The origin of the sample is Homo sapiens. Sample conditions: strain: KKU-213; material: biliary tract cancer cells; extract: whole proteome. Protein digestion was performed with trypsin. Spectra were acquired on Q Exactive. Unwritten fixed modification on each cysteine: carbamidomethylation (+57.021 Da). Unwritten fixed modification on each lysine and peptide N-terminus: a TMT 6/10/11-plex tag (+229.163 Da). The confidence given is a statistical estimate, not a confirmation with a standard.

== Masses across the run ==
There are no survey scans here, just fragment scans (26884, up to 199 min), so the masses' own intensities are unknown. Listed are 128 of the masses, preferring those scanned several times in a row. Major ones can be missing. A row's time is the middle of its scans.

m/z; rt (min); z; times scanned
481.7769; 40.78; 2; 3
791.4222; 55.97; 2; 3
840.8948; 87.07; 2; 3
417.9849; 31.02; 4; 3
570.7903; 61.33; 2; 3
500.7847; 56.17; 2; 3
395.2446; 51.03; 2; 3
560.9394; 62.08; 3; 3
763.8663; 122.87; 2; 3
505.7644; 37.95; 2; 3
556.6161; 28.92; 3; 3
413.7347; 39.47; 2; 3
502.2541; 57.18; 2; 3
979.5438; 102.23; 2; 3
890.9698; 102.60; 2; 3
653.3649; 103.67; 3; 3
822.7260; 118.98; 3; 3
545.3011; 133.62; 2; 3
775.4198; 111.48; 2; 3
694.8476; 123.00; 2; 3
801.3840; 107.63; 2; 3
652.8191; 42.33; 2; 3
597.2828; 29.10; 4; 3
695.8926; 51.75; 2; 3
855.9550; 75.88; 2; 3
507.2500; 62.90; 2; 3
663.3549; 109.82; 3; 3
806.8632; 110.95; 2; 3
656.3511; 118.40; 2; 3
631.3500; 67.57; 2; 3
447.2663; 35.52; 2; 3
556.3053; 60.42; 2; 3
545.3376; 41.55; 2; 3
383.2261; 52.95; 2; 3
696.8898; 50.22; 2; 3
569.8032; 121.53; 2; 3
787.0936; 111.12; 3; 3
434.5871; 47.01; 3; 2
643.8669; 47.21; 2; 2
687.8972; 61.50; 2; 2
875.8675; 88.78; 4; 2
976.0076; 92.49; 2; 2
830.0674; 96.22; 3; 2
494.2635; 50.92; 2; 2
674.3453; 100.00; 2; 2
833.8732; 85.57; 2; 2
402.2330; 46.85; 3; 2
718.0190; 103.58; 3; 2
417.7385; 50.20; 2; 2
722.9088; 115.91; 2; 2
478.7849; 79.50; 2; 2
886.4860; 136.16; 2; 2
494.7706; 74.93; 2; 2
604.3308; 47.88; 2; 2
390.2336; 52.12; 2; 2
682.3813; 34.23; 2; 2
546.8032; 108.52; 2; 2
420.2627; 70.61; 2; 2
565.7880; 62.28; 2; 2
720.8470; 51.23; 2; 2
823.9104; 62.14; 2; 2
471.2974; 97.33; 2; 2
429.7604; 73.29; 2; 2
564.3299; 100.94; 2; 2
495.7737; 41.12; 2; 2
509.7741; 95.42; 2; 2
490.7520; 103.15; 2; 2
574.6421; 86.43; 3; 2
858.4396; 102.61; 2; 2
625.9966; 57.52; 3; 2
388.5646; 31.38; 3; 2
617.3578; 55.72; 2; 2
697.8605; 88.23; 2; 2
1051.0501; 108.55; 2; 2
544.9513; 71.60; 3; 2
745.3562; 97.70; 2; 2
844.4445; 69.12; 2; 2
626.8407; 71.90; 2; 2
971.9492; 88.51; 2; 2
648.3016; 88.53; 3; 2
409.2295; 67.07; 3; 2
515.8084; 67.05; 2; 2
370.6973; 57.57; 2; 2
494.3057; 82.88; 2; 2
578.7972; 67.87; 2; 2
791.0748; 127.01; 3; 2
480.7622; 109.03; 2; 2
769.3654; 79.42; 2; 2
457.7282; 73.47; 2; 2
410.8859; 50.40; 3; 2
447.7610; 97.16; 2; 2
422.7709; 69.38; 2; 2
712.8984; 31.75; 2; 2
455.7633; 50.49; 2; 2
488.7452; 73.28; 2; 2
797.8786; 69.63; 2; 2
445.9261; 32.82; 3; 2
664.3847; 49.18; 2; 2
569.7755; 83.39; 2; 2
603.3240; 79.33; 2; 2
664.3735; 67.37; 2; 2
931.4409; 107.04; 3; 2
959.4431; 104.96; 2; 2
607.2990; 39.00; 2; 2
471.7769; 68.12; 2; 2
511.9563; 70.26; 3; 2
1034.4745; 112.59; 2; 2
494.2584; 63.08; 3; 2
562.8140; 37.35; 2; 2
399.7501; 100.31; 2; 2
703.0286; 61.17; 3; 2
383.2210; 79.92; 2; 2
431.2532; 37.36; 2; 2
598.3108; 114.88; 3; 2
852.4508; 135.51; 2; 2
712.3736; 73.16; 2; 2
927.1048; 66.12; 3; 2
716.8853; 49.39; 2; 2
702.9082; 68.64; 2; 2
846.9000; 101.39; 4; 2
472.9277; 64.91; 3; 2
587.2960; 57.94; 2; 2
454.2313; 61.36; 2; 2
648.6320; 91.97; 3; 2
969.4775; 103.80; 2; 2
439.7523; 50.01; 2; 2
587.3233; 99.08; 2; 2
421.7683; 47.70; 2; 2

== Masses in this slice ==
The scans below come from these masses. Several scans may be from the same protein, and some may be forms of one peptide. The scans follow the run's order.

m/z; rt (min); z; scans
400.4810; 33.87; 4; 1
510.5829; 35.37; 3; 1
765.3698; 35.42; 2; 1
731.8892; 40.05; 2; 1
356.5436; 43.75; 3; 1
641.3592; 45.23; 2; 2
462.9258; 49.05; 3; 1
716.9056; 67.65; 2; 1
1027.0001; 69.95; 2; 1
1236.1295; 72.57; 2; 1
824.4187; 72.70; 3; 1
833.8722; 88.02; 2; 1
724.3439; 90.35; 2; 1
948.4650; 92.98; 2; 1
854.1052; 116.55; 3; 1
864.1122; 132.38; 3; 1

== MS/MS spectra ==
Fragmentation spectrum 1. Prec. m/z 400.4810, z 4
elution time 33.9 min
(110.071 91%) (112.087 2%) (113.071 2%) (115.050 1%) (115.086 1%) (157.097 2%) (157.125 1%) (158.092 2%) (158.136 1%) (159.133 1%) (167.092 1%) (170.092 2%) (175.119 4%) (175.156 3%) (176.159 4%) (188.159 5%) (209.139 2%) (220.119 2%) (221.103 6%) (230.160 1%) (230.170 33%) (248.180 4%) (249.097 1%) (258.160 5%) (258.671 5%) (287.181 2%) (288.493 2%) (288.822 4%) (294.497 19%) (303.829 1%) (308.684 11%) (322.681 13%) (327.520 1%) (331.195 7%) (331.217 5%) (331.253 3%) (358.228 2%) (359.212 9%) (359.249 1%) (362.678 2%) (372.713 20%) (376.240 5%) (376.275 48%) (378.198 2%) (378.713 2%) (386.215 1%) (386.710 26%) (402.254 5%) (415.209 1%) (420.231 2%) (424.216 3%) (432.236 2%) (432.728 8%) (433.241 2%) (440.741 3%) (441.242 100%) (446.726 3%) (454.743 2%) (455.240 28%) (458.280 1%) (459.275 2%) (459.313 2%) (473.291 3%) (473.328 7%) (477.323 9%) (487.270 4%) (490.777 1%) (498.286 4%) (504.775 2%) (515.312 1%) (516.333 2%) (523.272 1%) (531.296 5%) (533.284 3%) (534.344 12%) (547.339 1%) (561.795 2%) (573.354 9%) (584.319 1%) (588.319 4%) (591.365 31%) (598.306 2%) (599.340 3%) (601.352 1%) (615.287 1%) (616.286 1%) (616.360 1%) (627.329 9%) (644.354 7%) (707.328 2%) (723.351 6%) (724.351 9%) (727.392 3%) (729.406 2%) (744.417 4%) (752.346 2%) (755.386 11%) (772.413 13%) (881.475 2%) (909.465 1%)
Top hit: EREQHVGGTK
Confidence: very strong, 99%
Also possible: none close
From: Mediator of DNA damage checkpoint protein 1 (MDC1, Q14676)
Assignments:
376.275 → y1
477.323 → y2
534.344 → y3
591.365 → y4
359.212 → b1
515.312 → b2
258.160 → b2 2+
644.354 → b3
322.681 → b3 2+
772.413 → b4
386.710 → b4 2+
909.465 → b5
455.240 → b5 2+
303.829 → b5 3+
504.775 → b6 2+
533.284 → b7 2+
561.795 → b8 2+
359.249 → y1-NH3
459.313 → y2-H2O
230.160 → y2-H2O 2+
516.333 → y3-H2O
258.671 → y3-H2O 2+
573.354 → y4-H2O
287.181 → y4-H2O 2+
498.286 → b2-NH3
627.329 → b3-NH3
755.386 → b4-NH3
378.198 → b4-NH3 2+
446.726 → b5-NH3 2+
331.217 → a1
616.360 → a3
744.417 → a4
881.475 → a5
115.050 → internal-GG
157.097 → internal-VG
110.071 → imm(H)
112.087 → imm(R-NH3)
230.170 → cleaved tag

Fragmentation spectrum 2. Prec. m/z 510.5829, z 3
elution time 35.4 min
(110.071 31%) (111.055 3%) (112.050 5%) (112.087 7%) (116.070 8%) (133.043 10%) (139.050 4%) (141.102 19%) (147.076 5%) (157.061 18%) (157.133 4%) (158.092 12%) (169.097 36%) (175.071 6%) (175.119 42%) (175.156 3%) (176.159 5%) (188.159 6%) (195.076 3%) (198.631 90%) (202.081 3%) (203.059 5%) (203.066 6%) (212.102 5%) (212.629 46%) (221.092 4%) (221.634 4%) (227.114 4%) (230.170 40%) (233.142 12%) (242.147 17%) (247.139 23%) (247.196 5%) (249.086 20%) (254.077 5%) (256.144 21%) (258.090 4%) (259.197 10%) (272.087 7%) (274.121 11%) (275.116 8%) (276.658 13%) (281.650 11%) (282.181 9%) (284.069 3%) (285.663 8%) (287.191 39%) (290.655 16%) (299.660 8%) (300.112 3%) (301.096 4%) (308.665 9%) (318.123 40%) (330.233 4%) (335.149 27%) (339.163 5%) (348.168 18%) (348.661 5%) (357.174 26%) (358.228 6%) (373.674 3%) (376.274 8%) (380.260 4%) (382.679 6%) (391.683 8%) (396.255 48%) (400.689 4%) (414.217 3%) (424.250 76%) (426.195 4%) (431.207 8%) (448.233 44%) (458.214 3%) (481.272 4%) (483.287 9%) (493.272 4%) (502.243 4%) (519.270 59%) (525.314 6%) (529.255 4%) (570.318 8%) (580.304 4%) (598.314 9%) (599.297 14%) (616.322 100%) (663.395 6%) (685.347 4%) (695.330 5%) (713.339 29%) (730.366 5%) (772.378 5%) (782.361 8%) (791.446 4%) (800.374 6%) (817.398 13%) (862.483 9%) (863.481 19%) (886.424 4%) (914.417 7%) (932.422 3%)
Top hit: GHSSDSNPAICR
Confidence: very strong, 99%
Also possible: none close
From: RRP12-like protein (RRP12, Q5JTH9)
Assignments:
175.119 → y1
335.149 → y2
448.233 → y3
519.270 → y4
616.322 → y5
308.665 → y5 2+
730.366 → y6
817.398 → y7
932.422 → y8
287.191 → b1
424.250 → b2
212.629 → b2 2+
256.144 → b3 2+
598.314 → b4
299.660 → b4 2+
713.339 → b5
357.174 → b5 2+
800.374 → b6
400.689 → b6 2+
914.417 → b7
158.092 → y1-NH3
318.123 → y2-NH3
431.207 → y3-NH3
502.243 → y4-NH3
599.297 → y5-NH3
493.272 → b3-H2O
247.139 → b3-H2O 2+
580.304 → b4-H2O
290.655 → b4-H2O 2+
695.330 → b5-H2O
348.168 → b5-H2O 2+
782.361 → b6-H2O
391.683 → b6-H2O 2+
259.197 → a1
396.255 → a2
483.287 → a3
570.318 → a4
685.347 → a5
772.378 → a6
886.424 → a7
141.102 → internal-PA-CO
147.076 → internal-SS-CO
157.061 → internal-SS-H2O
169.097 → internal-PA
175.071 → internal-SS
202.081 → internal-SN
203.066 → internal-SD
212.102 → internal-NP
274.121 → internal-IC
282.181 → internal-PAI
110.071 → imm(H)
112.087 → imm(R-NH3)
133.043 → imm(C(cam))
230.170 → cleaved tag

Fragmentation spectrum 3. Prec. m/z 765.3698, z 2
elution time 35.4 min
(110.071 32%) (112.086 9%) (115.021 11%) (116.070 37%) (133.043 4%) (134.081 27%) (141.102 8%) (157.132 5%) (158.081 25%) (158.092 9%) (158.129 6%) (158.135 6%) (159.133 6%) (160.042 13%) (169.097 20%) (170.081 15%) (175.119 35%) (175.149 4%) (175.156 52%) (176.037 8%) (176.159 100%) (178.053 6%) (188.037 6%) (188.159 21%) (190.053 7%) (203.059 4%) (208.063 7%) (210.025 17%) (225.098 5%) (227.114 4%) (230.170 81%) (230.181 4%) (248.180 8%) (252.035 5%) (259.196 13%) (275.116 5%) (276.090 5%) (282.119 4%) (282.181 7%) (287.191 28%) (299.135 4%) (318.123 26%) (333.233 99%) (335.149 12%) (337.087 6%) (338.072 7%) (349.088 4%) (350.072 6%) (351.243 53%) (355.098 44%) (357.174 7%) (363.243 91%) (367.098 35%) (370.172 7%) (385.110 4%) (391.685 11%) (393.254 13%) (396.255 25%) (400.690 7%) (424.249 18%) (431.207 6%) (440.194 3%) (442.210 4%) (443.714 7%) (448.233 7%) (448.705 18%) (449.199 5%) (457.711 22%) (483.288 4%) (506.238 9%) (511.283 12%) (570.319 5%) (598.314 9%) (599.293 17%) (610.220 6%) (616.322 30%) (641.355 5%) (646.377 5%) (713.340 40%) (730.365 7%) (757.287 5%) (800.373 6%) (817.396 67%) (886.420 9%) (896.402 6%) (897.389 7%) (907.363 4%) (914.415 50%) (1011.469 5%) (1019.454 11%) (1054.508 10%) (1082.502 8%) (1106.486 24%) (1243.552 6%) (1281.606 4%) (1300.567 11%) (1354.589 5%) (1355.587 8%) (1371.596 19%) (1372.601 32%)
Same neutral mass as scan 2, at another charge and at about the same time. Shared peaks include that scan's b6 2+, b7, y1, y2, y3, y5, y6 and y7.
Top hit: GHSSDSNPAICR
Confidence: very strong, 99%
Also possible: none close
From: RRP12-like protein (RRP12, Q5JTH9)
Assignments:
175.119 → y1
335.149 → y2
448.233 → y3
616.322 → y5
730.365 → y6
817.396 → y7
1019.454 → y9
1106.486 → y10
1243.552 → y11
287.191 → b1
424.249 → b2
511.283 → b3
598.314 → b4
713.340 → b5
800.373 → b6
400.690 → b6 2+
914.415 → b7
457.711 → b7 2+
1011.469 → b8
506.238 → b8 2+
1082.502 → b9
158.092 → y1-NH3
318.123 → y2-NH3
431.207 → y3-NH3
599.293 → y5-NH3
357.174 → y6-NH3 2+
391.685 → b6-H2O 2+
896.402 → b7-H2O
897.389 → b7-NH3
448.705 → b7-H2O 2+
449.199 → b7-NH3 2+
259.196 → a1
396.255 → a2
483.288 → a3
570.319 → a4
886.420 → a7
1054.508 → a9
282.181 → internal-PAI
299.135 → internal-SNP
370.172 → internal-SNPA
442.210 → internal-PAIC
110.071 → imm(H)
112.086 → imm(R-NH3)
133.043 → imm(C(cam))
230.170 → cleaved tag

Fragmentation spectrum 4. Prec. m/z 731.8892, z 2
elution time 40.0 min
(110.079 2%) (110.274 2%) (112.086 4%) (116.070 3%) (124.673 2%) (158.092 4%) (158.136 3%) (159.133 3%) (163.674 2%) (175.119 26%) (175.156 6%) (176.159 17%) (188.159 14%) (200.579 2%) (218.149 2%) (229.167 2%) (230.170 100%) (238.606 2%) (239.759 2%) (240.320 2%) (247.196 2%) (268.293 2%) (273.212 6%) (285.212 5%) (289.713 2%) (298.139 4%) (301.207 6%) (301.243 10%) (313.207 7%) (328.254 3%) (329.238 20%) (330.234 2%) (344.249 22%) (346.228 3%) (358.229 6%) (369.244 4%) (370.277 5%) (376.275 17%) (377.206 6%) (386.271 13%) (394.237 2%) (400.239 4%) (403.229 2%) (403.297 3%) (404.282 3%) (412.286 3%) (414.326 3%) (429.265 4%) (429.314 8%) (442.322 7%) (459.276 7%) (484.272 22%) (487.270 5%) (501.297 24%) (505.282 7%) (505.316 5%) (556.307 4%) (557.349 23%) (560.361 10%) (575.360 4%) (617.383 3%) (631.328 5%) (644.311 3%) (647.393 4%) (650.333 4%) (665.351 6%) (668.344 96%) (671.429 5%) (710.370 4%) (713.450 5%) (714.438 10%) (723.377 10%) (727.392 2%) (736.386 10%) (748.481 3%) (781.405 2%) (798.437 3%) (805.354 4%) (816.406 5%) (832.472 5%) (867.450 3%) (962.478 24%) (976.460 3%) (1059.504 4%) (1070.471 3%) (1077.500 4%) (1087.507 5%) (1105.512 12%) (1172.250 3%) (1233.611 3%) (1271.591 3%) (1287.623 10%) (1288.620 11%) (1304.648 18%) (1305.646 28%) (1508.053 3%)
Top hit: RDPEACEK
Confidence: very strong, 99%
Also possible: none close
From: Transducin beta-like protein 3 (TBL3, Q12788)
Assignments:
376.275 → y1
505.316 → y2
665.351 → y3
736.386 → y4
962.478 → y6
1077.500 → y7
386.271 → b1
501.297 → b2
727.392 → b4
798.437 → b5
1087.507 → b7
1059.504 → y7-H2O
484.272 → b2-NH3
710.370 → b4-NH3
781.405 → b5-NH3
1070.471 → b7-NH3
723.377 → parent-NH3 2+
112.086 → imm(R-NH3)
230.170 → cleaved tag

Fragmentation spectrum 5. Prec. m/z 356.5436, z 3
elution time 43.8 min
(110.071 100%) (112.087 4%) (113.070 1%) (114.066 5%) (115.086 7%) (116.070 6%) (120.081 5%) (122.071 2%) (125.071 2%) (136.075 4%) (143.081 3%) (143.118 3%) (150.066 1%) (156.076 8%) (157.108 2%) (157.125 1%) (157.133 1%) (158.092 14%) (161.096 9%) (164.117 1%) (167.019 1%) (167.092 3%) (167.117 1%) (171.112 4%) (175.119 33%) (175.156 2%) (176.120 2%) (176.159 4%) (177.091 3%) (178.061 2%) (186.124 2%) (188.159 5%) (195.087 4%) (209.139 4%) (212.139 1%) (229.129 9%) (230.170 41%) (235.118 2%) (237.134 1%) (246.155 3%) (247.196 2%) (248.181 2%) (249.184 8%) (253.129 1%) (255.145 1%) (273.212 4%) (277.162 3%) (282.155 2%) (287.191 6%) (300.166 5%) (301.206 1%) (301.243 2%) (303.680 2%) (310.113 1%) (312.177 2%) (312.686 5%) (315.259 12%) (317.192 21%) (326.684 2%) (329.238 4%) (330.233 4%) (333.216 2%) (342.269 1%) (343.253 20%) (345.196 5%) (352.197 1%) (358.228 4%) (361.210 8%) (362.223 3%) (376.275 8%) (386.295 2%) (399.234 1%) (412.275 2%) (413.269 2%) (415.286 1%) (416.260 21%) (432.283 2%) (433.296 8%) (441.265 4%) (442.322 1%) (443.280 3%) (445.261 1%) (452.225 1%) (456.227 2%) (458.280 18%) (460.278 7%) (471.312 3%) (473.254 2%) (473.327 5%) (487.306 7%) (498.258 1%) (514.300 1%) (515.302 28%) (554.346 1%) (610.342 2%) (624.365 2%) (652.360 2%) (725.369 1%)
Top hit: IN(deam)GHVAAR
Confidence: very strong, 99%
Also possible: none close
From: Branched-chain alpha-ketoacid dehydrogenase kinase (BCKDK, O14874)
Assignments:
175.119 → y1
246.155 → y2
317.192 → y3
416.260 → y4
277.162 → y5 2+
610.342 → y6
725.369 → y7
343.253 → b1
458.280 → b2
515.302 → b3
652.360 → b4
326.684 → b4 2+
157.108 → y1-H2O
158.092 → y1-NH3
229.129 → y2-NH3
300.166 → y3-NH3
399.234 → y4-NH3
315.259 → a1
487.306 → a3
624.365 → a4
115.086 → internal-AA-CO
143.081 → internal-AA
143.118 → internal-VA-CO
167.092 → internal-GH-CO
171.112 → internal-VA
195.087 → internal-GH
209.139 → internal-HV-CO
237.134 → internal-HV
310.113 → internal-N(deam)GH
110.071 → imm(H)
112.087 → imm(R-NH3)
230.170 → cleaved tag
176.120 → y1 M+1

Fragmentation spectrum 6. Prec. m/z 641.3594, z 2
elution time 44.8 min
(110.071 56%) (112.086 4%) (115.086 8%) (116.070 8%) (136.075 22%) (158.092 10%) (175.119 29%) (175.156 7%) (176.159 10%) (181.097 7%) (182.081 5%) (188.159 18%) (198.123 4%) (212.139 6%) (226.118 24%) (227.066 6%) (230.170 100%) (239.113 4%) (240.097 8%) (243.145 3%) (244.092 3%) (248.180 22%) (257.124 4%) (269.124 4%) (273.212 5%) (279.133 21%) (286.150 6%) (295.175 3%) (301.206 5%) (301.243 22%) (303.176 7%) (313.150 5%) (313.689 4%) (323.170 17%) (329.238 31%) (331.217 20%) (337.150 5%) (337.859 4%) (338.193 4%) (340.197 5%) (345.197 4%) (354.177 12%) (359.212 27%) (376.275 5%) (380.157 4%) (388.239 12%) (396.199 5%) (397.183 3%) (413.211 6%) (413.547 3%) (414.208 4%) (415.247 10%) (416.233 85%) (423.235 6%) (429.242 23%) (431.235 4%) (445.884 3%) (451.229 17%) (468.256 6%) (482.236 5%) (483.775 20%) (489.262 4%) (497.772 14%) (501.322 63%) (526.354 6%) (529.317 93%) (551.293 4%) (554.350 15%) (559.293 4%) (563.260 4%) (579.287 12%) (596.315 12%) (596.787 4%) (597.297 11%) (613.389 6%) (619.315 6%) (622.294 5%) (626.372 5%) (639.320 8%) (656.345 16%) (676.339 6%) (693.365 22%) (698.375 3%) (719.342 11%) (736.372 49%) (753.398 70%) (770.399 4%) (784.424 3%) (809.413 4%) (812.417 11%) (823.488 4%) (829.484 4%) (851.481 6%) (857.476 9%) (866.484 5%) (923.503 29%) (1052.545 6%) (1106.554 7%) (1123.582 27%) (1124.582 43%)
Top hit: EGIPPQQQR
Confidence: very strong, 99%
Also possible: none close
From: Ubiquitin-like protein NEDD8 (NEDD8, Q15843)
Assignments:
175.119 → y1
303.176 → y2
431.235 → y3
559.293 → y4
656.345 → y5
753.398 → y6
866.484 → y7
923.503 → y8
359.212 → b1
416.233 → b2
529.317 → b3
626.372 → b4
851.481 → b6
158.092 → y1-NH3
286.150 → y2-NH3
414.208 → y3-NH3
639.320 → y5-NH3
736.372 → y6-NH3
331.217 → a1
388.239 → a2
501.322 → a3
823.488 → a6
323.170 → internal-PPQ
354.177 → internal-PQQ
451.229 → internal-PPQQ
482.236 → internal-PQQQ
579.287 → internal-PPQQQ
112.086 → imm(R-NH3)
230.170 → cleaved tag

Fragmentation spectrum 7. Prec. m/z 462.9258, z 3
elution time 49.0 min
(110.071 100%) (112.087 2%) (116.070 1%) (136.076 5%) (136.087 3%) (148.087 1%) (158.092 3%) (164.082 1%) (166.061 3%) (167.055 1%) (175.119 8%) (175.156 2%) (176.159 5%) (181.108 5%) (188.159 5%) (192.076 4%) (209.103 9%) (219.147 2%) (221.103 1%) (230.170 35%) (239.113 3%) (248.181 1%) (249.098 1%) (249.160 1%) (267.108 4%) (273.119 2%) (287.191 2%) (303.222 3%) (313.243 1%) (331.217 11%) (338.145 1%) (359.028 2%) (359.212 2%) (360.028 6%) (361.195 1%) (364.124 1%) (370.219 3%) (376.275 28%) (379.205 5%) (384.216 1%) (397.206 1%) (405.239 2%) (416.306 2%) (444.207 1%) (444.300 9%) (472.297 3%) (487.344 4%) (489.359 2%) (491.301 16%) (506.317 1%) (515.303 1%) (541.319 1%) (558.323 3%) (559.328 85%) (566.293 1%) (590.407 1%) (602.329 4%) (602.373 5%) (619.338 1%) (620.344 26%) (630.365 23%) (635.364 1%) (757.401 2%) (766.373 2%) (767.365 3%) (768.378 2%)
Top hit: TLDAHEDK
Confidence: very strong, 99%
Also possible: none close
From: Transducin beta-like protein 3 (TBL3, Q12788)
Assignments:
376.275 → y1
491.301 → y2
620.344 → y3
757.401 → y4
379.205 → y4 2+
331.217 → b1
444.300 → b2
559.328 → b3
630.365 → b4
384.216 → b5 2+
602.329 → y3-H2O
541.319 → b3-H2O
303.222 → a1
416.306 → a2
602.373 → a4
181.108 → internal-AH-CO
209.103 → internal-AH
239.113 → internal-HE-CO
249.098 → internal-HE-H2O
267.108 → internal-HE
338.145 → internal-AHE
110.071 → imm(H)
230.170 → cleaved tag

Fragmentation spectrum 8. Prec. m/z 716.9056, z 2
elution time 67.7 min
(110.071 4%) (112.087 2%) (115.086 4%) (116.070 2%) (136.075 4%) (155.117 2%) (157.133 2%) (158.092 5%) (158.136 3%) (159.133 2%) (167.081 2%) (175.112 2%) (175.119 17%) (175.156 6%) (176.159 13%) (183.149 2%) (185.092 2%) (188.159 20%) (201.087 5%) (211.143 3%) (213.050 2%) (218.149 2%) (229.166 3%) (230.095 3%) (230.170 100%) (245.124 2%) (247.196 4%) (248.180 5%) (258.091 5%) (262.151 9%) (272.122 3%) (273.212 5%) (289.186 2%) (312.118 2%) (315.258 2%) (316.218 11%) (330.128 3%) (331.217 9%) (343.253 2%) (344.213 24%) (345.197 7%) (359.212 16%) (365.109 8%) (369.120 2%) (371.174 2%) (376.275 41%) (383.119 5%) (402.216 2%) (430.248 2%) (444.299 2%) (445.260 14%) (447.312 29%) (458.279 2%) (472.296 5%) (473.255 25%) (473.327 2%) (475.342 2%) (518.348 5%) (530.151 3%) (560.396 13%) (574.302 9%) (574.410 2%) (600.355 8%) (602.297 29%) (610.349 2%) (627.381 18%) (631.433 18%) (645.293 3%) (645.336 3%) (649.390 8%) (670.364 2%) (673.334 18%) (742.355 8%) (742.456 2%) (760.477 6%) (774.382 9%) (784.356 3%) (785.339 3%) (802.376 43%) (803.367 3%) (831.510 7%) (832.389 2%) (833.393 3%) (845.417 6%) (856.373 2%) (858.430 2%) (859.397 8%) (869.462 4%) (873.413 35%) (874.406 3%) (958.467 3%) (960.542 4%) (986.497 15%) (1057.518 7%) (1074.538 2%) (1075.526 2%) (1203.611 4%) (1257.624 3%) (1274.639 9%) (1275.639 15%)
Top hit: NEEAEALAK
Confidence: very strong, 99%
Also possible: none close
From: Ras-related protein Rab-23 (RAB23, Q9ULC3)
Assignments:
376.275 → y1
447.312 → y2
560.396 → y3
631.433 → y4
316.218 → y4 2+
760.477 → y5
831.510 → y6
344.213 → b1
473.255 → b2
602.297 → b3
673.334 → b4
802.376 → b5
873.413 → b6
986.497 → b7
445.260 → a2
574.302 → a3
645.336 → a4
774.382 → a5
845.417 → a6
201.087 → internal-EA
272.122 → internal-AEA
312.118 → internal-EEA-H2O
330.128 → internal-EEA
230.170 → cleaved tag

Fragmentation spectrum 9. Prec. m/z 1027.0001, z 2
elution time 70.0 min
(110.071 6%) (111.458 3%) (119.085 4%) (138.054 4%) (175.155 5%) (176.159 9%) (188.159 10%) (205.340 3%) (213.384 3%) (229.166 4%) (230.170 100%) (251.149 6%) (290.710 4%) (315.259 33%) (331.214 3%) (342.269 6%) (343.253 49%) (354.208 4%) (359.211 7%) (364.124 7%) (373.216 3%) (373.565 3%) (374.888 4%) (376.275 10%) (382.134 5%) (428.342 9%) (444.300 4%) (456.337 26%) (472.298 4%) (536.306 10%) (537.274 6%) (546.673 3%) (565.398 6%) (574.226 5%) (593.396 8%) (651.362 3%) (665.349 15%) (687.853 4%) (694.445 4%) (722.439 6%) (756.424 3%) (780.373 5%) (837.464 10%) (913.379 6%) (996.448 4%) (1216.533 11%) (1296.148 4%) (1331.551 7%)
Top hit: IIHEDGYSEDECK
Confidence: very strong, 99%
Also possible: none close
From: Guanine nucleotide-binding protein G(i) subunit alpha-3 (GNAI3, P08754)
Assignments:
376.275 → y1
536.306 → y2
665.349 → y3
780.373 → y4
996.448 → y6
1216.533 → y8
1331.551 → y9
343.253 → b1
456.337 → b2
593.396 → b3
722.439 → b4
837.464 → b5
315.259 → a1
428.342 → a2
565.398 → a3
694.445 → a4
251.149 → internal-IH
364.124 → internal-HED-H2O
382.134 → internal-HED
110.071 → imm(H)
230.170 → cleaved tag

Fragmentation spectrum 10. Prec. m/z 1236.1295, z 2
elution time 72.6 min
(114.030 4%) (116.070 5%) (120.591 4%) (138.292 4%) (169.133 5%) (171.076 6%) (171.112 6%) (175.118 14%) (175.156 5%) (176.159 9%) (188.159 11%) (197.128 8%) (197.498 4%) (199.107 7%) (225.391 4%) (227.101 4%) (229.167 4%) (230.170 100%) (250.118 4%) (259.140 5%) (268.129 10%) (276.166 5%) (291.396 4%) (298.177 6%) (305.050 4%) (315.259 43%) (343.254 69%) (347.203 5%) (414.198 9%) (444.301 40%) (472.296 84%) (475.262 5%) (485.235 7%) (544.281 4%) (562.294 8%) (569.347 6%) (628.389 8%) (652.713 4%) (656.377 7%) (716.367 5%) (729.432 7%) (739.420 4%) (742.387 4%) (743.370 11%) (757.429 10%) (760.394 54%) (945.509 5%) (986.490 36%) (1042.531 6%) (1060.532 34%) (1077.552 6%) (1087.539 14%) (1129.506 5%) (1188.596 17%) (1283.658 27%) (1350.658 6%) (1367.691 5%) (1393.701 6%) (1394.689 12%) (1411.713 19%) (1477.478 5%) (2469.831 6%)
Top hit: LEPSTSTDQPVTPEPTSQATR
Confidence: very strong, 99%
Also possible: none close
From: Mediator of DNA damage checkpoint protein 1 (MDC1, Q14676)
Assignments:
175.118 → y1
276.166 → y2
347.203 → y3
475.262 → y4
562.294 → y5
760.394 → y7
986.490 → y9
1087.539 → y10
1283.658 → y12
1411.713 → y13
343.254 → b1
472.296 → b2
569.347 → b3
656.377 → b4
757.429 → b5
945.509 → b7
1060.532 → b8
1188.596 → b9
259.140 → y2-NH3
742.387 → y7-H2O
743.370 → y7-NH3
1393.701 → y13-H2O
1394.689 → y13-NH3
739.420 → b5-H2O
1042.531 → b8-H2O
1367.691 → b11-NH3
315.259 → a1
444.301 → a2
628.389 → a4
729.432 → a5
169.133 → internal-PV-CO
171.112 → internal-TP-CO
197.128 → internal-PV
199.107 → internal-TP
227.101 → internal-EP
298.177 → internal-PVT
414.198 → internal-PTSQ
485.235 → internal-PTSQA
230.170 → cleaved tag

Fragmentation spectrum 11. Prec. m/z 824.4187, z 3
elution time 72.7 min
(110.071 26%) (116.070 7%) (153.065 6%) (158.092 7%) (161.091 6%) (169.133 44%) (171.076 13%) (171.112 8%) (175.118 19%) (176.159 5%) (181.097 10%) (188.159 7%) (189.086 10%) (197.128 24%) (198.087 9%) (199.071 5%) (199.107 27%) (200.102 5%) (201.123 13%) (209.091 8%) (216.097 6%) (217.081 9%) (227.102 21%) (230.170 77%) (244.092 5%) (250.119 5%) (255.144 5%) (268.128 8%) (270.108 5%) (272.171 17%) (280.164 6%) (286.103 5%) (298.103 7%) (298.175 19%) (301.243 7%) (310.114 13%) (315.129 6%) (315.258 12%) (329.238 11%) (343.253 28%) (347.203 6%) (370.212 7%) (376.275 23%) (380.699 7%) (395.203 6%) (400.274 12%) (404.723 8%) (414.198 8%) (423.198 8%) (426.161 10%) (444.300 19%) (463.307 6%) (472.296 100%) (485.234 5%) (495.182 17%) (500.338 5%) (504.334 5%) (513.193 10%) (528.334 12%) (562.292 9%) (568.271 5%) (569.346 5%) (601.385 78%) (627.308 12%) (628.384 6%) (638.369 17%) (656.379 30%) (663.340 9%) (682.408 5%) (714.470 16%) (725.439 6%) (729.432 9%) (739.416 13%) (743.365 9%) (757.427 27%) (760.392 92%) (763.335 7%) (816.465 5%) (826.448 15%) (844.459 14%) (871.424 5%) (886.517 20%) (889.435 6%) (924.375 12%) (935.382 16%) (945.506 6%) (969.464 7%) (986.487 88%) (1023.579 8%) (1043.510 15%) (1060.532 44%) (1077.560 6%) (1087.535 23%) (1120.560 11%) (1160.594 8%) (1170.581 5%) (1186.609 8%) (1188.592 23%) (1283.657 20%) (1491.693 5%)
Same neutral mass as scan 10, in a different charge state and at about the same time. Shared peaks include scan 10's b9, y1, y3, y5, y7, y9, y10 and y12.
Top hit: LEPSTSTDQPVTPEPTSQATR
Confidence: very strong, 99%
Also possible: none close
From: Mediator of DNA damage checkpoint protein 1 (MDC1, Q14676)
Assignments:
175.118 → y1
347.203 → y3
562.292 → y5
663.340 → y6
760.392 → y7
380.699 → y7 2+
889.435 → y8
986.487 → y9
1087.535 → y10
1186.609 → y11
1283.657 → y12
343.253 → b1
472.296 → b2
569.346 → b3
656.379 → b4
757.427 → b5
844.459 → b6
945.506 → b7
1060.532 → b8
1188.592 → b9
158.092 → y1-NH3
743.365 → y7-NH3
871.424 → y8-H2O
969.464 → y9-NH3
485.234 → y9-NH3 2+
638.369 → b4-H2O
739.416 → b5-H2O
826.448 → b6-H2O
1170.581 → b9-H2O
315.258 → a1
444.300 → a2
628.384 → a4
729.432 → a5
816.465 → a6
1160.594 → a9
161.091 → internal-ST-CO
169.133 → internal-PV-CO
171.076 → internal-ST-H2O
171.112 → internal-TP-CO
181.097 → internal-TP-H2O
189.086 → internal-ST
197.128 → internal-PV
198.087 → internal-SQ-H2O
199.071 → internal-TD-H2O
199.107 → internal-TP
200.102 → internal-QA
201.123 → internal-VT
209.091 → internal-EP-H2O
216.097 → internal-SQ
217.081 → internal-TD
227.102 → internal-EP
244.092 → internal-DQ
280.164 → internal-PVT-H2O
298.175 → internal-PVT
414.198 → internal-PTSQ
230.170 → cleaved tag

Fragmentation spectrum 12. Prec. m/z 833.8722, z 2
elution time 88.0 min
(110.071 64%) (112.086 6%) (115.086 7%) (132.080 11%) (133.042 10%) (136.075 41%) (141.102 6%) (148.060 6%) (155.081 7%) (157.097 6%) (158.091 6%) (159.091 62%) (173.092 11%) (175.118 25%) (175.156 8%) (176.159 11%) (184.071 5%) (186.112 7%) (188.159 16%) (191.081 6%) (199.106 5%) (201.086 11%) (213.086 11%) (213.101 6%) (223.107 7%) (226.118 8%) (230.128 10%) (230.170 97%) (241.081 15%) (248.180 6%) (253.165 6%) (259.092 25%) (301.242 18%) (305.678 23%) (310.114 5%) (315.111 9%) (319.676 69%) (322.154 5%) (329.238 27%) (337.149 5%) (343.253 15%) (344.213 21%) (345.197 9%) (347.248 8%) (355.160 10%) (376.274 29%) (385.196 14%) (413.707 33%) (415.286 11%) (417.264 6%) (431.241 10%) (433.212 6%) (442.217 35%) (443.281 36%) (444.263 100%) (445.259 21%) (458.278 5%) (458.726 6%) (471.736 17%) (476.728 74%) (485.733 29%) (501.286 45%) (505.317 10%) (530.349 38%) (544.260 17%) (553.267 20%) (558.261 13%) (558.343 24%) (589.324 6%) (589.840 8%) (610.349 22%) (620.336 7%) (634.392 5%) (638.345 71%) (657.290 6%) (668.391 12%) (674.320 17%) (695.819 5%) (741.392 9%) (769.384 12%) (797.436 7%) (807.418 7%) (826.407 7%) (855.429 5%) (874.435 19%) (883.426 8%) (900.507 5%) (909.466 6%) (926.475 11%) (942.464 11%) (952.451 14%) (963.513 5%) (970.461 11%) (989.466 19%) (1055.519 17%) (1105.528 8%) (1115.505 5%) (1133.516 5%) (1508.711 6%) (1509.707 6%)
Top hit: VN(deam)GHMGGSYWAEE
Confidence: very strong, 98%
Also possible: none close
From: Ceramide synthase 5 (CERS5, Q8N5B7)
Assignments:
148.060 → y1
329.238 → b1
444.263 → b2
501.286 → b3
638.345 → b4
769.384 → b5
826.407 → b6
413.707 → b6 2+
883.426 → b7
442.217 → b7 2+
970.461 → b8
485.733 → b8 2+
1133.516 → b9
695.819 → b11 2+
259.092 → y2-H2O
620.336 → b4-H2O
433.212 → b7-H2O 2+
952.451 → b8-H2O
476.728 → b8-H2O 2+
1115.505 → b9-H2O
558.261 → b9-H2O 2+
301.242 → a1
610.349 → a4
741.392 → a5
855.429 → a7
942.464 → a8
1105.528 → a9
173.092 → internal-AE-CO
201.086 → internal-AE
310.114 → internal-N(deam)GH
110.071 → imm(H)
136.075 → imm(Y)
159.091 → imm(W)
230.170 → cleaved tag

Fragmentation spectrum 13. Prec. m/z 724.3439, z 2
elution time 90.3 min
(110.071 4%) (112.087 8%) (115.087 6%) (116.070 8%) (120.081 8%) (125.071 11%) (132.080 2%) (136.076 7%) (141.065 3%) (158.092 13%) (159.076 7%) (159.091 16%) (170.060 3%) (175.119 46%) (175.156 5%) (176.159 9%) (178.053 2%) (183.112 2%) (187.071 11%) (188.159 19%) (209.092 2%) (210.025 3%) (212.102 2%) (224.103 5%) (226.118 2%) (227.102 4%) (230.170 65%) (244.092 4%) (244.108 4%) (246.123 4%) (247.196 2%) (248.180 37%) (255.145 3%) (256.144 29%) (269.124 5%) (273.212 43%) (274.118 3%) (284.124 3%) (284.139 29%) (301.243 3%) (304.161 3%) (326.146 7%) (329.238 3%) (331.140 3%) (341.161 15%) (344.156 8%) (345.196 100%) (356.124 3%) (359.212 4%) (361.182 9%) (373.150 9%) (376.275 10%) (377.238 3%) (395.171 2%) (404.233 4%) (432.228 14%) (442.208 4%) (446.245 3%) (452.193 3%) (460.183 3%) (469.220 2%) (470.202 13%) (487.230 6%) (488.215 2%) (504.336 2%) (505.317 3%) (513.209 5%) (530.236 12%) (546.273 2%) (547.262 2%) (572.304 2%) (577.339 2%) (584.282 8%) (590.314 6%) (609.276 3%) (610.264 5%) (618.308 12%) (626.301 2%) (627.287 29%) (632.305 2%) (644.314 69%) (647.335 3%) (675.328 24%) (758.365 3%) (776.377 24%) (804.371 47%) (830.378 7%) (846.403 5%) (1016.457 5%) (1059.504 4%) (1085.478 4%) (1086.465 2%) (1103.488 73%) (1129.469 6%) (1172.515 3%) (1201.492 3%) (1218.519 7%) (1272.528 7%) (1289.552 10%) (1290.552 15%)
Top hit: N(deam)SWGEPWGER
Confidence: very strong, 99%
Also possible: none close
From: Cathepsin Z (CTSZ, Q9UBR2)
Assignments:
175.119 → y1
304.161 → y2
361.182 → y3
547.262 → y4
644.314 → y5
830.378 → y7
1016.457 → y8
1103.488 → y9
345.196 → b1
432.228 → b2
618.308 → b3
675.328 → b4
804.371 → b5
158.092 → y1-NH3
344.156 → y3-NH3
530.236 → y4-NH3
626.301 → y5-H2O
627.287 → y5-NH3
1085.478 → y9-H2O
1086.465 → y9-NH3
404.233 → a2
590.314 → a3
647.335 → a4
776.377 → a5
159.076 → internal-GE-CO
187.071 → internal-GE
209.092 → internal-EP-H2O
227.102 → internal-EP
244.108 → internal-WG
246.123 → internal-SW-CO
256.144 → internal-PW-CO
274.118 → internal-SW
284.124 → internal-GEP
284.139 → internal-PW
331.140 → internal-SWG
341.161 → internal-PWG
373.150 → internal-WGE
460.183 → internal-SWGE
470.202 → internal-WGEP
112.087 → imm(R-NH3)
159.091 → imm(W)
230.170 → cleaved tag

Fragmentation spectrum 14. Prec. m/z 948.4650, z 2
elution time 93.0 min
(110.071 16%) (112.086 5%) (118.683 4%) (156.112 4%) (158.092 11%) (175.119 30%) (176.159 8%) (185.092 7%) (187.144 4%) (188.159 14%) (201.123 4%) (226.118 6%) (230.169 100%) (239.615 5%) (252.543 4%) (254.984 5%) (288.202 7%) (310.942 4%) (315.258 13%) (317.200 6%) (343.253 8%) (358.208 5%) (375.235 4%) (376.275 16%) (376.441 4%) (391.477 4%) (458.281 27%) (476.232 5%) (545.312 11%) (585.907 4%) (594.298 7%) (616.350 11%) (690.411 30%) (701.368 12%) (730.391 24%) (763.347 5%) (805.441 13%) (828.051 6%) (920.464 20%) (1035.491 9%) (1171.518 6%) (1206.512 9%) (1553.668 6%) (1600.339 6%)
Top hit: IDSANMN(deam)DDITTSLR
Confidence: very strong, 99%
Also possible: none close
From: Exosome complex exonuclease RRP44 (DIS3, Q9Y2L1)
Assignments:
175.119 → y1
288.202 → y2
375.235 → y3
690.411 → y6
805.441 → y7
920.464 → y8
1035.491 → y9
1553.668 → y14
343.253 → b1
458.281 → b2
545.312 → b3
616.350 → b4
730.391 → b5
1206.512 → b9
158.092 → y1-NH3
358.208 → y3-NH3
315.258 → a1
201.123 → internal-SL
112.086 → imm(R-NH3)
230.169 → cleaved tag

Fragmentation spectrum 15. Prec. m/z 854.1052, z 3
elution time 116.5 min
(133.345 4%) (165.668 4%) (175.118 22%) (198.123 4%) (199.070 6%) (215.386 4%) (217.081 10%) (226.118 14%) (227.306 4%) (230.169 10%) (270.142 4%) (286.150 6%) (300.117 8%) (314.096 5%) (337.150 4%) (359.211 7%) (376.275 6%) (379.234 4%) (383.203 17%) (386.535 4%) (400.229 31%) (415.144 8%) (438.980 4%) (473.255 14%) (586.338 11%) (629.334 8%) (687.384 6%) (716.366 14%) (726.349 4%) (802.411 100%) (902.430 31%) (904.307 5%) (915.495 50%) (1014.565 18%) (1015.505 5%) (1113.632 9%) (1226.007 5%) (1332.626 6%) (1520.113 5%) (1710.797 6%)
Top hit: ENLTDLVVDTDTLGESTQPQR
Confidence: very strong, 99%
Also possible: none close
From: Mediator of DNA damage checkpoint protein 1 (MDC1, Q14676)
Assignments:
175.118 → y1
400.229 → y3
629.334 → y5
716.366 → y6
902.430 → y8
1015.505 → y9
1332.626 → y12
359.211 → b1
473.255 → b2
586.338 → b3
687.384 → b4
802.411 → b5
915.495 → b6
1014.565 → b7
1113.632 → b8
286.150 → y2-NH3
383.203 → y3-NH3
198.123 → internal-QP-CO
199.070 → internal-TD-H2O
217.081 → internal-TD
226.118 → internal-QP
230.169 → cleaved tag

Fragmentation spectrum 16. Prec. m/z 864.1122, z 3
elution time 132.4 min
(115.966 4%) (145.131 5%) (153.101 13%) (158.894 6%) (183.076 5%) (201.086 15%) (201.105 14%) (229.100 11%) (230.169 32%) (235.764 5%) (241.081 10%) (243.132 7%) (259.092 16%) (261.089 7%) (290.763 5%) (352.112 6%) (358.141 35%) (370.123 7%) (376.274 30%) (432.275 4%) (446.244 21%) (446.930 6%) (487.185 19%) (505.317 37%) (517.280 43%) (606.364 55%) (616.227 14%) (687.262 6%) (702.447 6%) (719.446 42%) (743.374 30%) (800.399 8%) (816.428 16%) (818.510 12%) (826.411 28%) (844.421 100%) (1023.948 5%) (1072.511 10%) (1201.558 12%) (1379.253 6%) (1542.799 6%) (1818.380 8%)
Top hit: SEAPETPMEEEAELVLTEK
Confidence: very strong, 99%
Also possible: none close
From: RRP12-like protein (RRP12, Q5JTH9)
Assignments:
376.274 → y1
505.317 → y2
606.364 → y3
719.446 → y4
818.510 → y5
446.244 → b2
517.280 → b3
743.374 → b5
844.421 → b6
1072.511 → b8
1201.558 → b9
816.428 → y12-H2O 2+
826.411 → b6-H2O
183.076 → internal-EA-H2O
201.086 → internal-EA
201.105 → internal-PM-CO
229.100 → internal-PM
241.081 → internal-EE-H2O
243.132 → internal-EL
259.092 → internal-EE
261.089 → internal-ME
358.141 → internal-PME
487.185 → internal-PMEE
616.227 → internal-PMEEE
687.262 → internal-PMEEEA
230.169 → cleaved tag

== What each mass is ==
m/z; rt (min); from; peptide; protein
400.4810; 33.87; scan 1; EREQHVGGTK; MDC1
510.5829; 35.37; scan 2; GHSSDSNPAICR; RRP12
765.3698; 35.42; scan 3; GHSSDSNPAICR; RRP12
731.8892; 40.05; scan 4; RDPEACEK; TBL3
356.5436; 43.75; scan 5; IN(deam)GHVAAR; BCKDK
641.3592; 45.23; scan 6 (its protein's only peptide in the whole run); EGIPPQQQR; NEDD8 (rests on one peptide)
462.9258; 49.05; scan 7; TLDAHEDK; TBL3
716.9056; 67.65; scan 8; NEEAEALAK; RAB23
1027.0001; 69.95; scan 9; IIHEDGYSEDECK; GNAI3
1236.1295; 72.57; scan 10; LEPSTSTDQPVTPEPTSQATR; MDC1
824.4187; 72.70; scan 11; LEPSTSTDQPVTPEPTSQATR; MDC1
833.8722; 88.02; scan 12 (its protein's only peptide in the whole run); VN(deam)GHMGGSYWAEE; CERS5 (rests on one peptide)
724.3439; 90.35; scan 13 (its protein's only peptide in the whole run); N(deam)SWGEPWGER; CTSZ (rests on one peptide)
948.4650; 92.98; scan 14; IDSANMN(deam)DDITTSLR; DIS3
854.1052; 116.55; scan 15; ENLTDLVVDTDTLGESTQPQR; MDC1
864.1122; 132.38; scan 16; SEAPETPMEEEAELVLTEK; RRP12

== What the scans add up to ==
- Scans 1, 10, 11 and 15: 3 peptides of Mediator of DNA damage checkpoint protein 1 (MDC1, Q14676). These scans cover residues 643-663, 673-682 and 1414-1434 of its 2089 residues.
- Scans 2, 3 and 16: 2 peptides of RRP12-like protein (RRP12, Q5JTH9). These scans cover residues 21-32 and 72-90 of its 1297 residues.
- Scans 4 and 7: 2 peptides of Transducin beta-like protein 3 (TBL3, Q12788). These scans cover residues 600-607 and 691-698 of its 808 residues.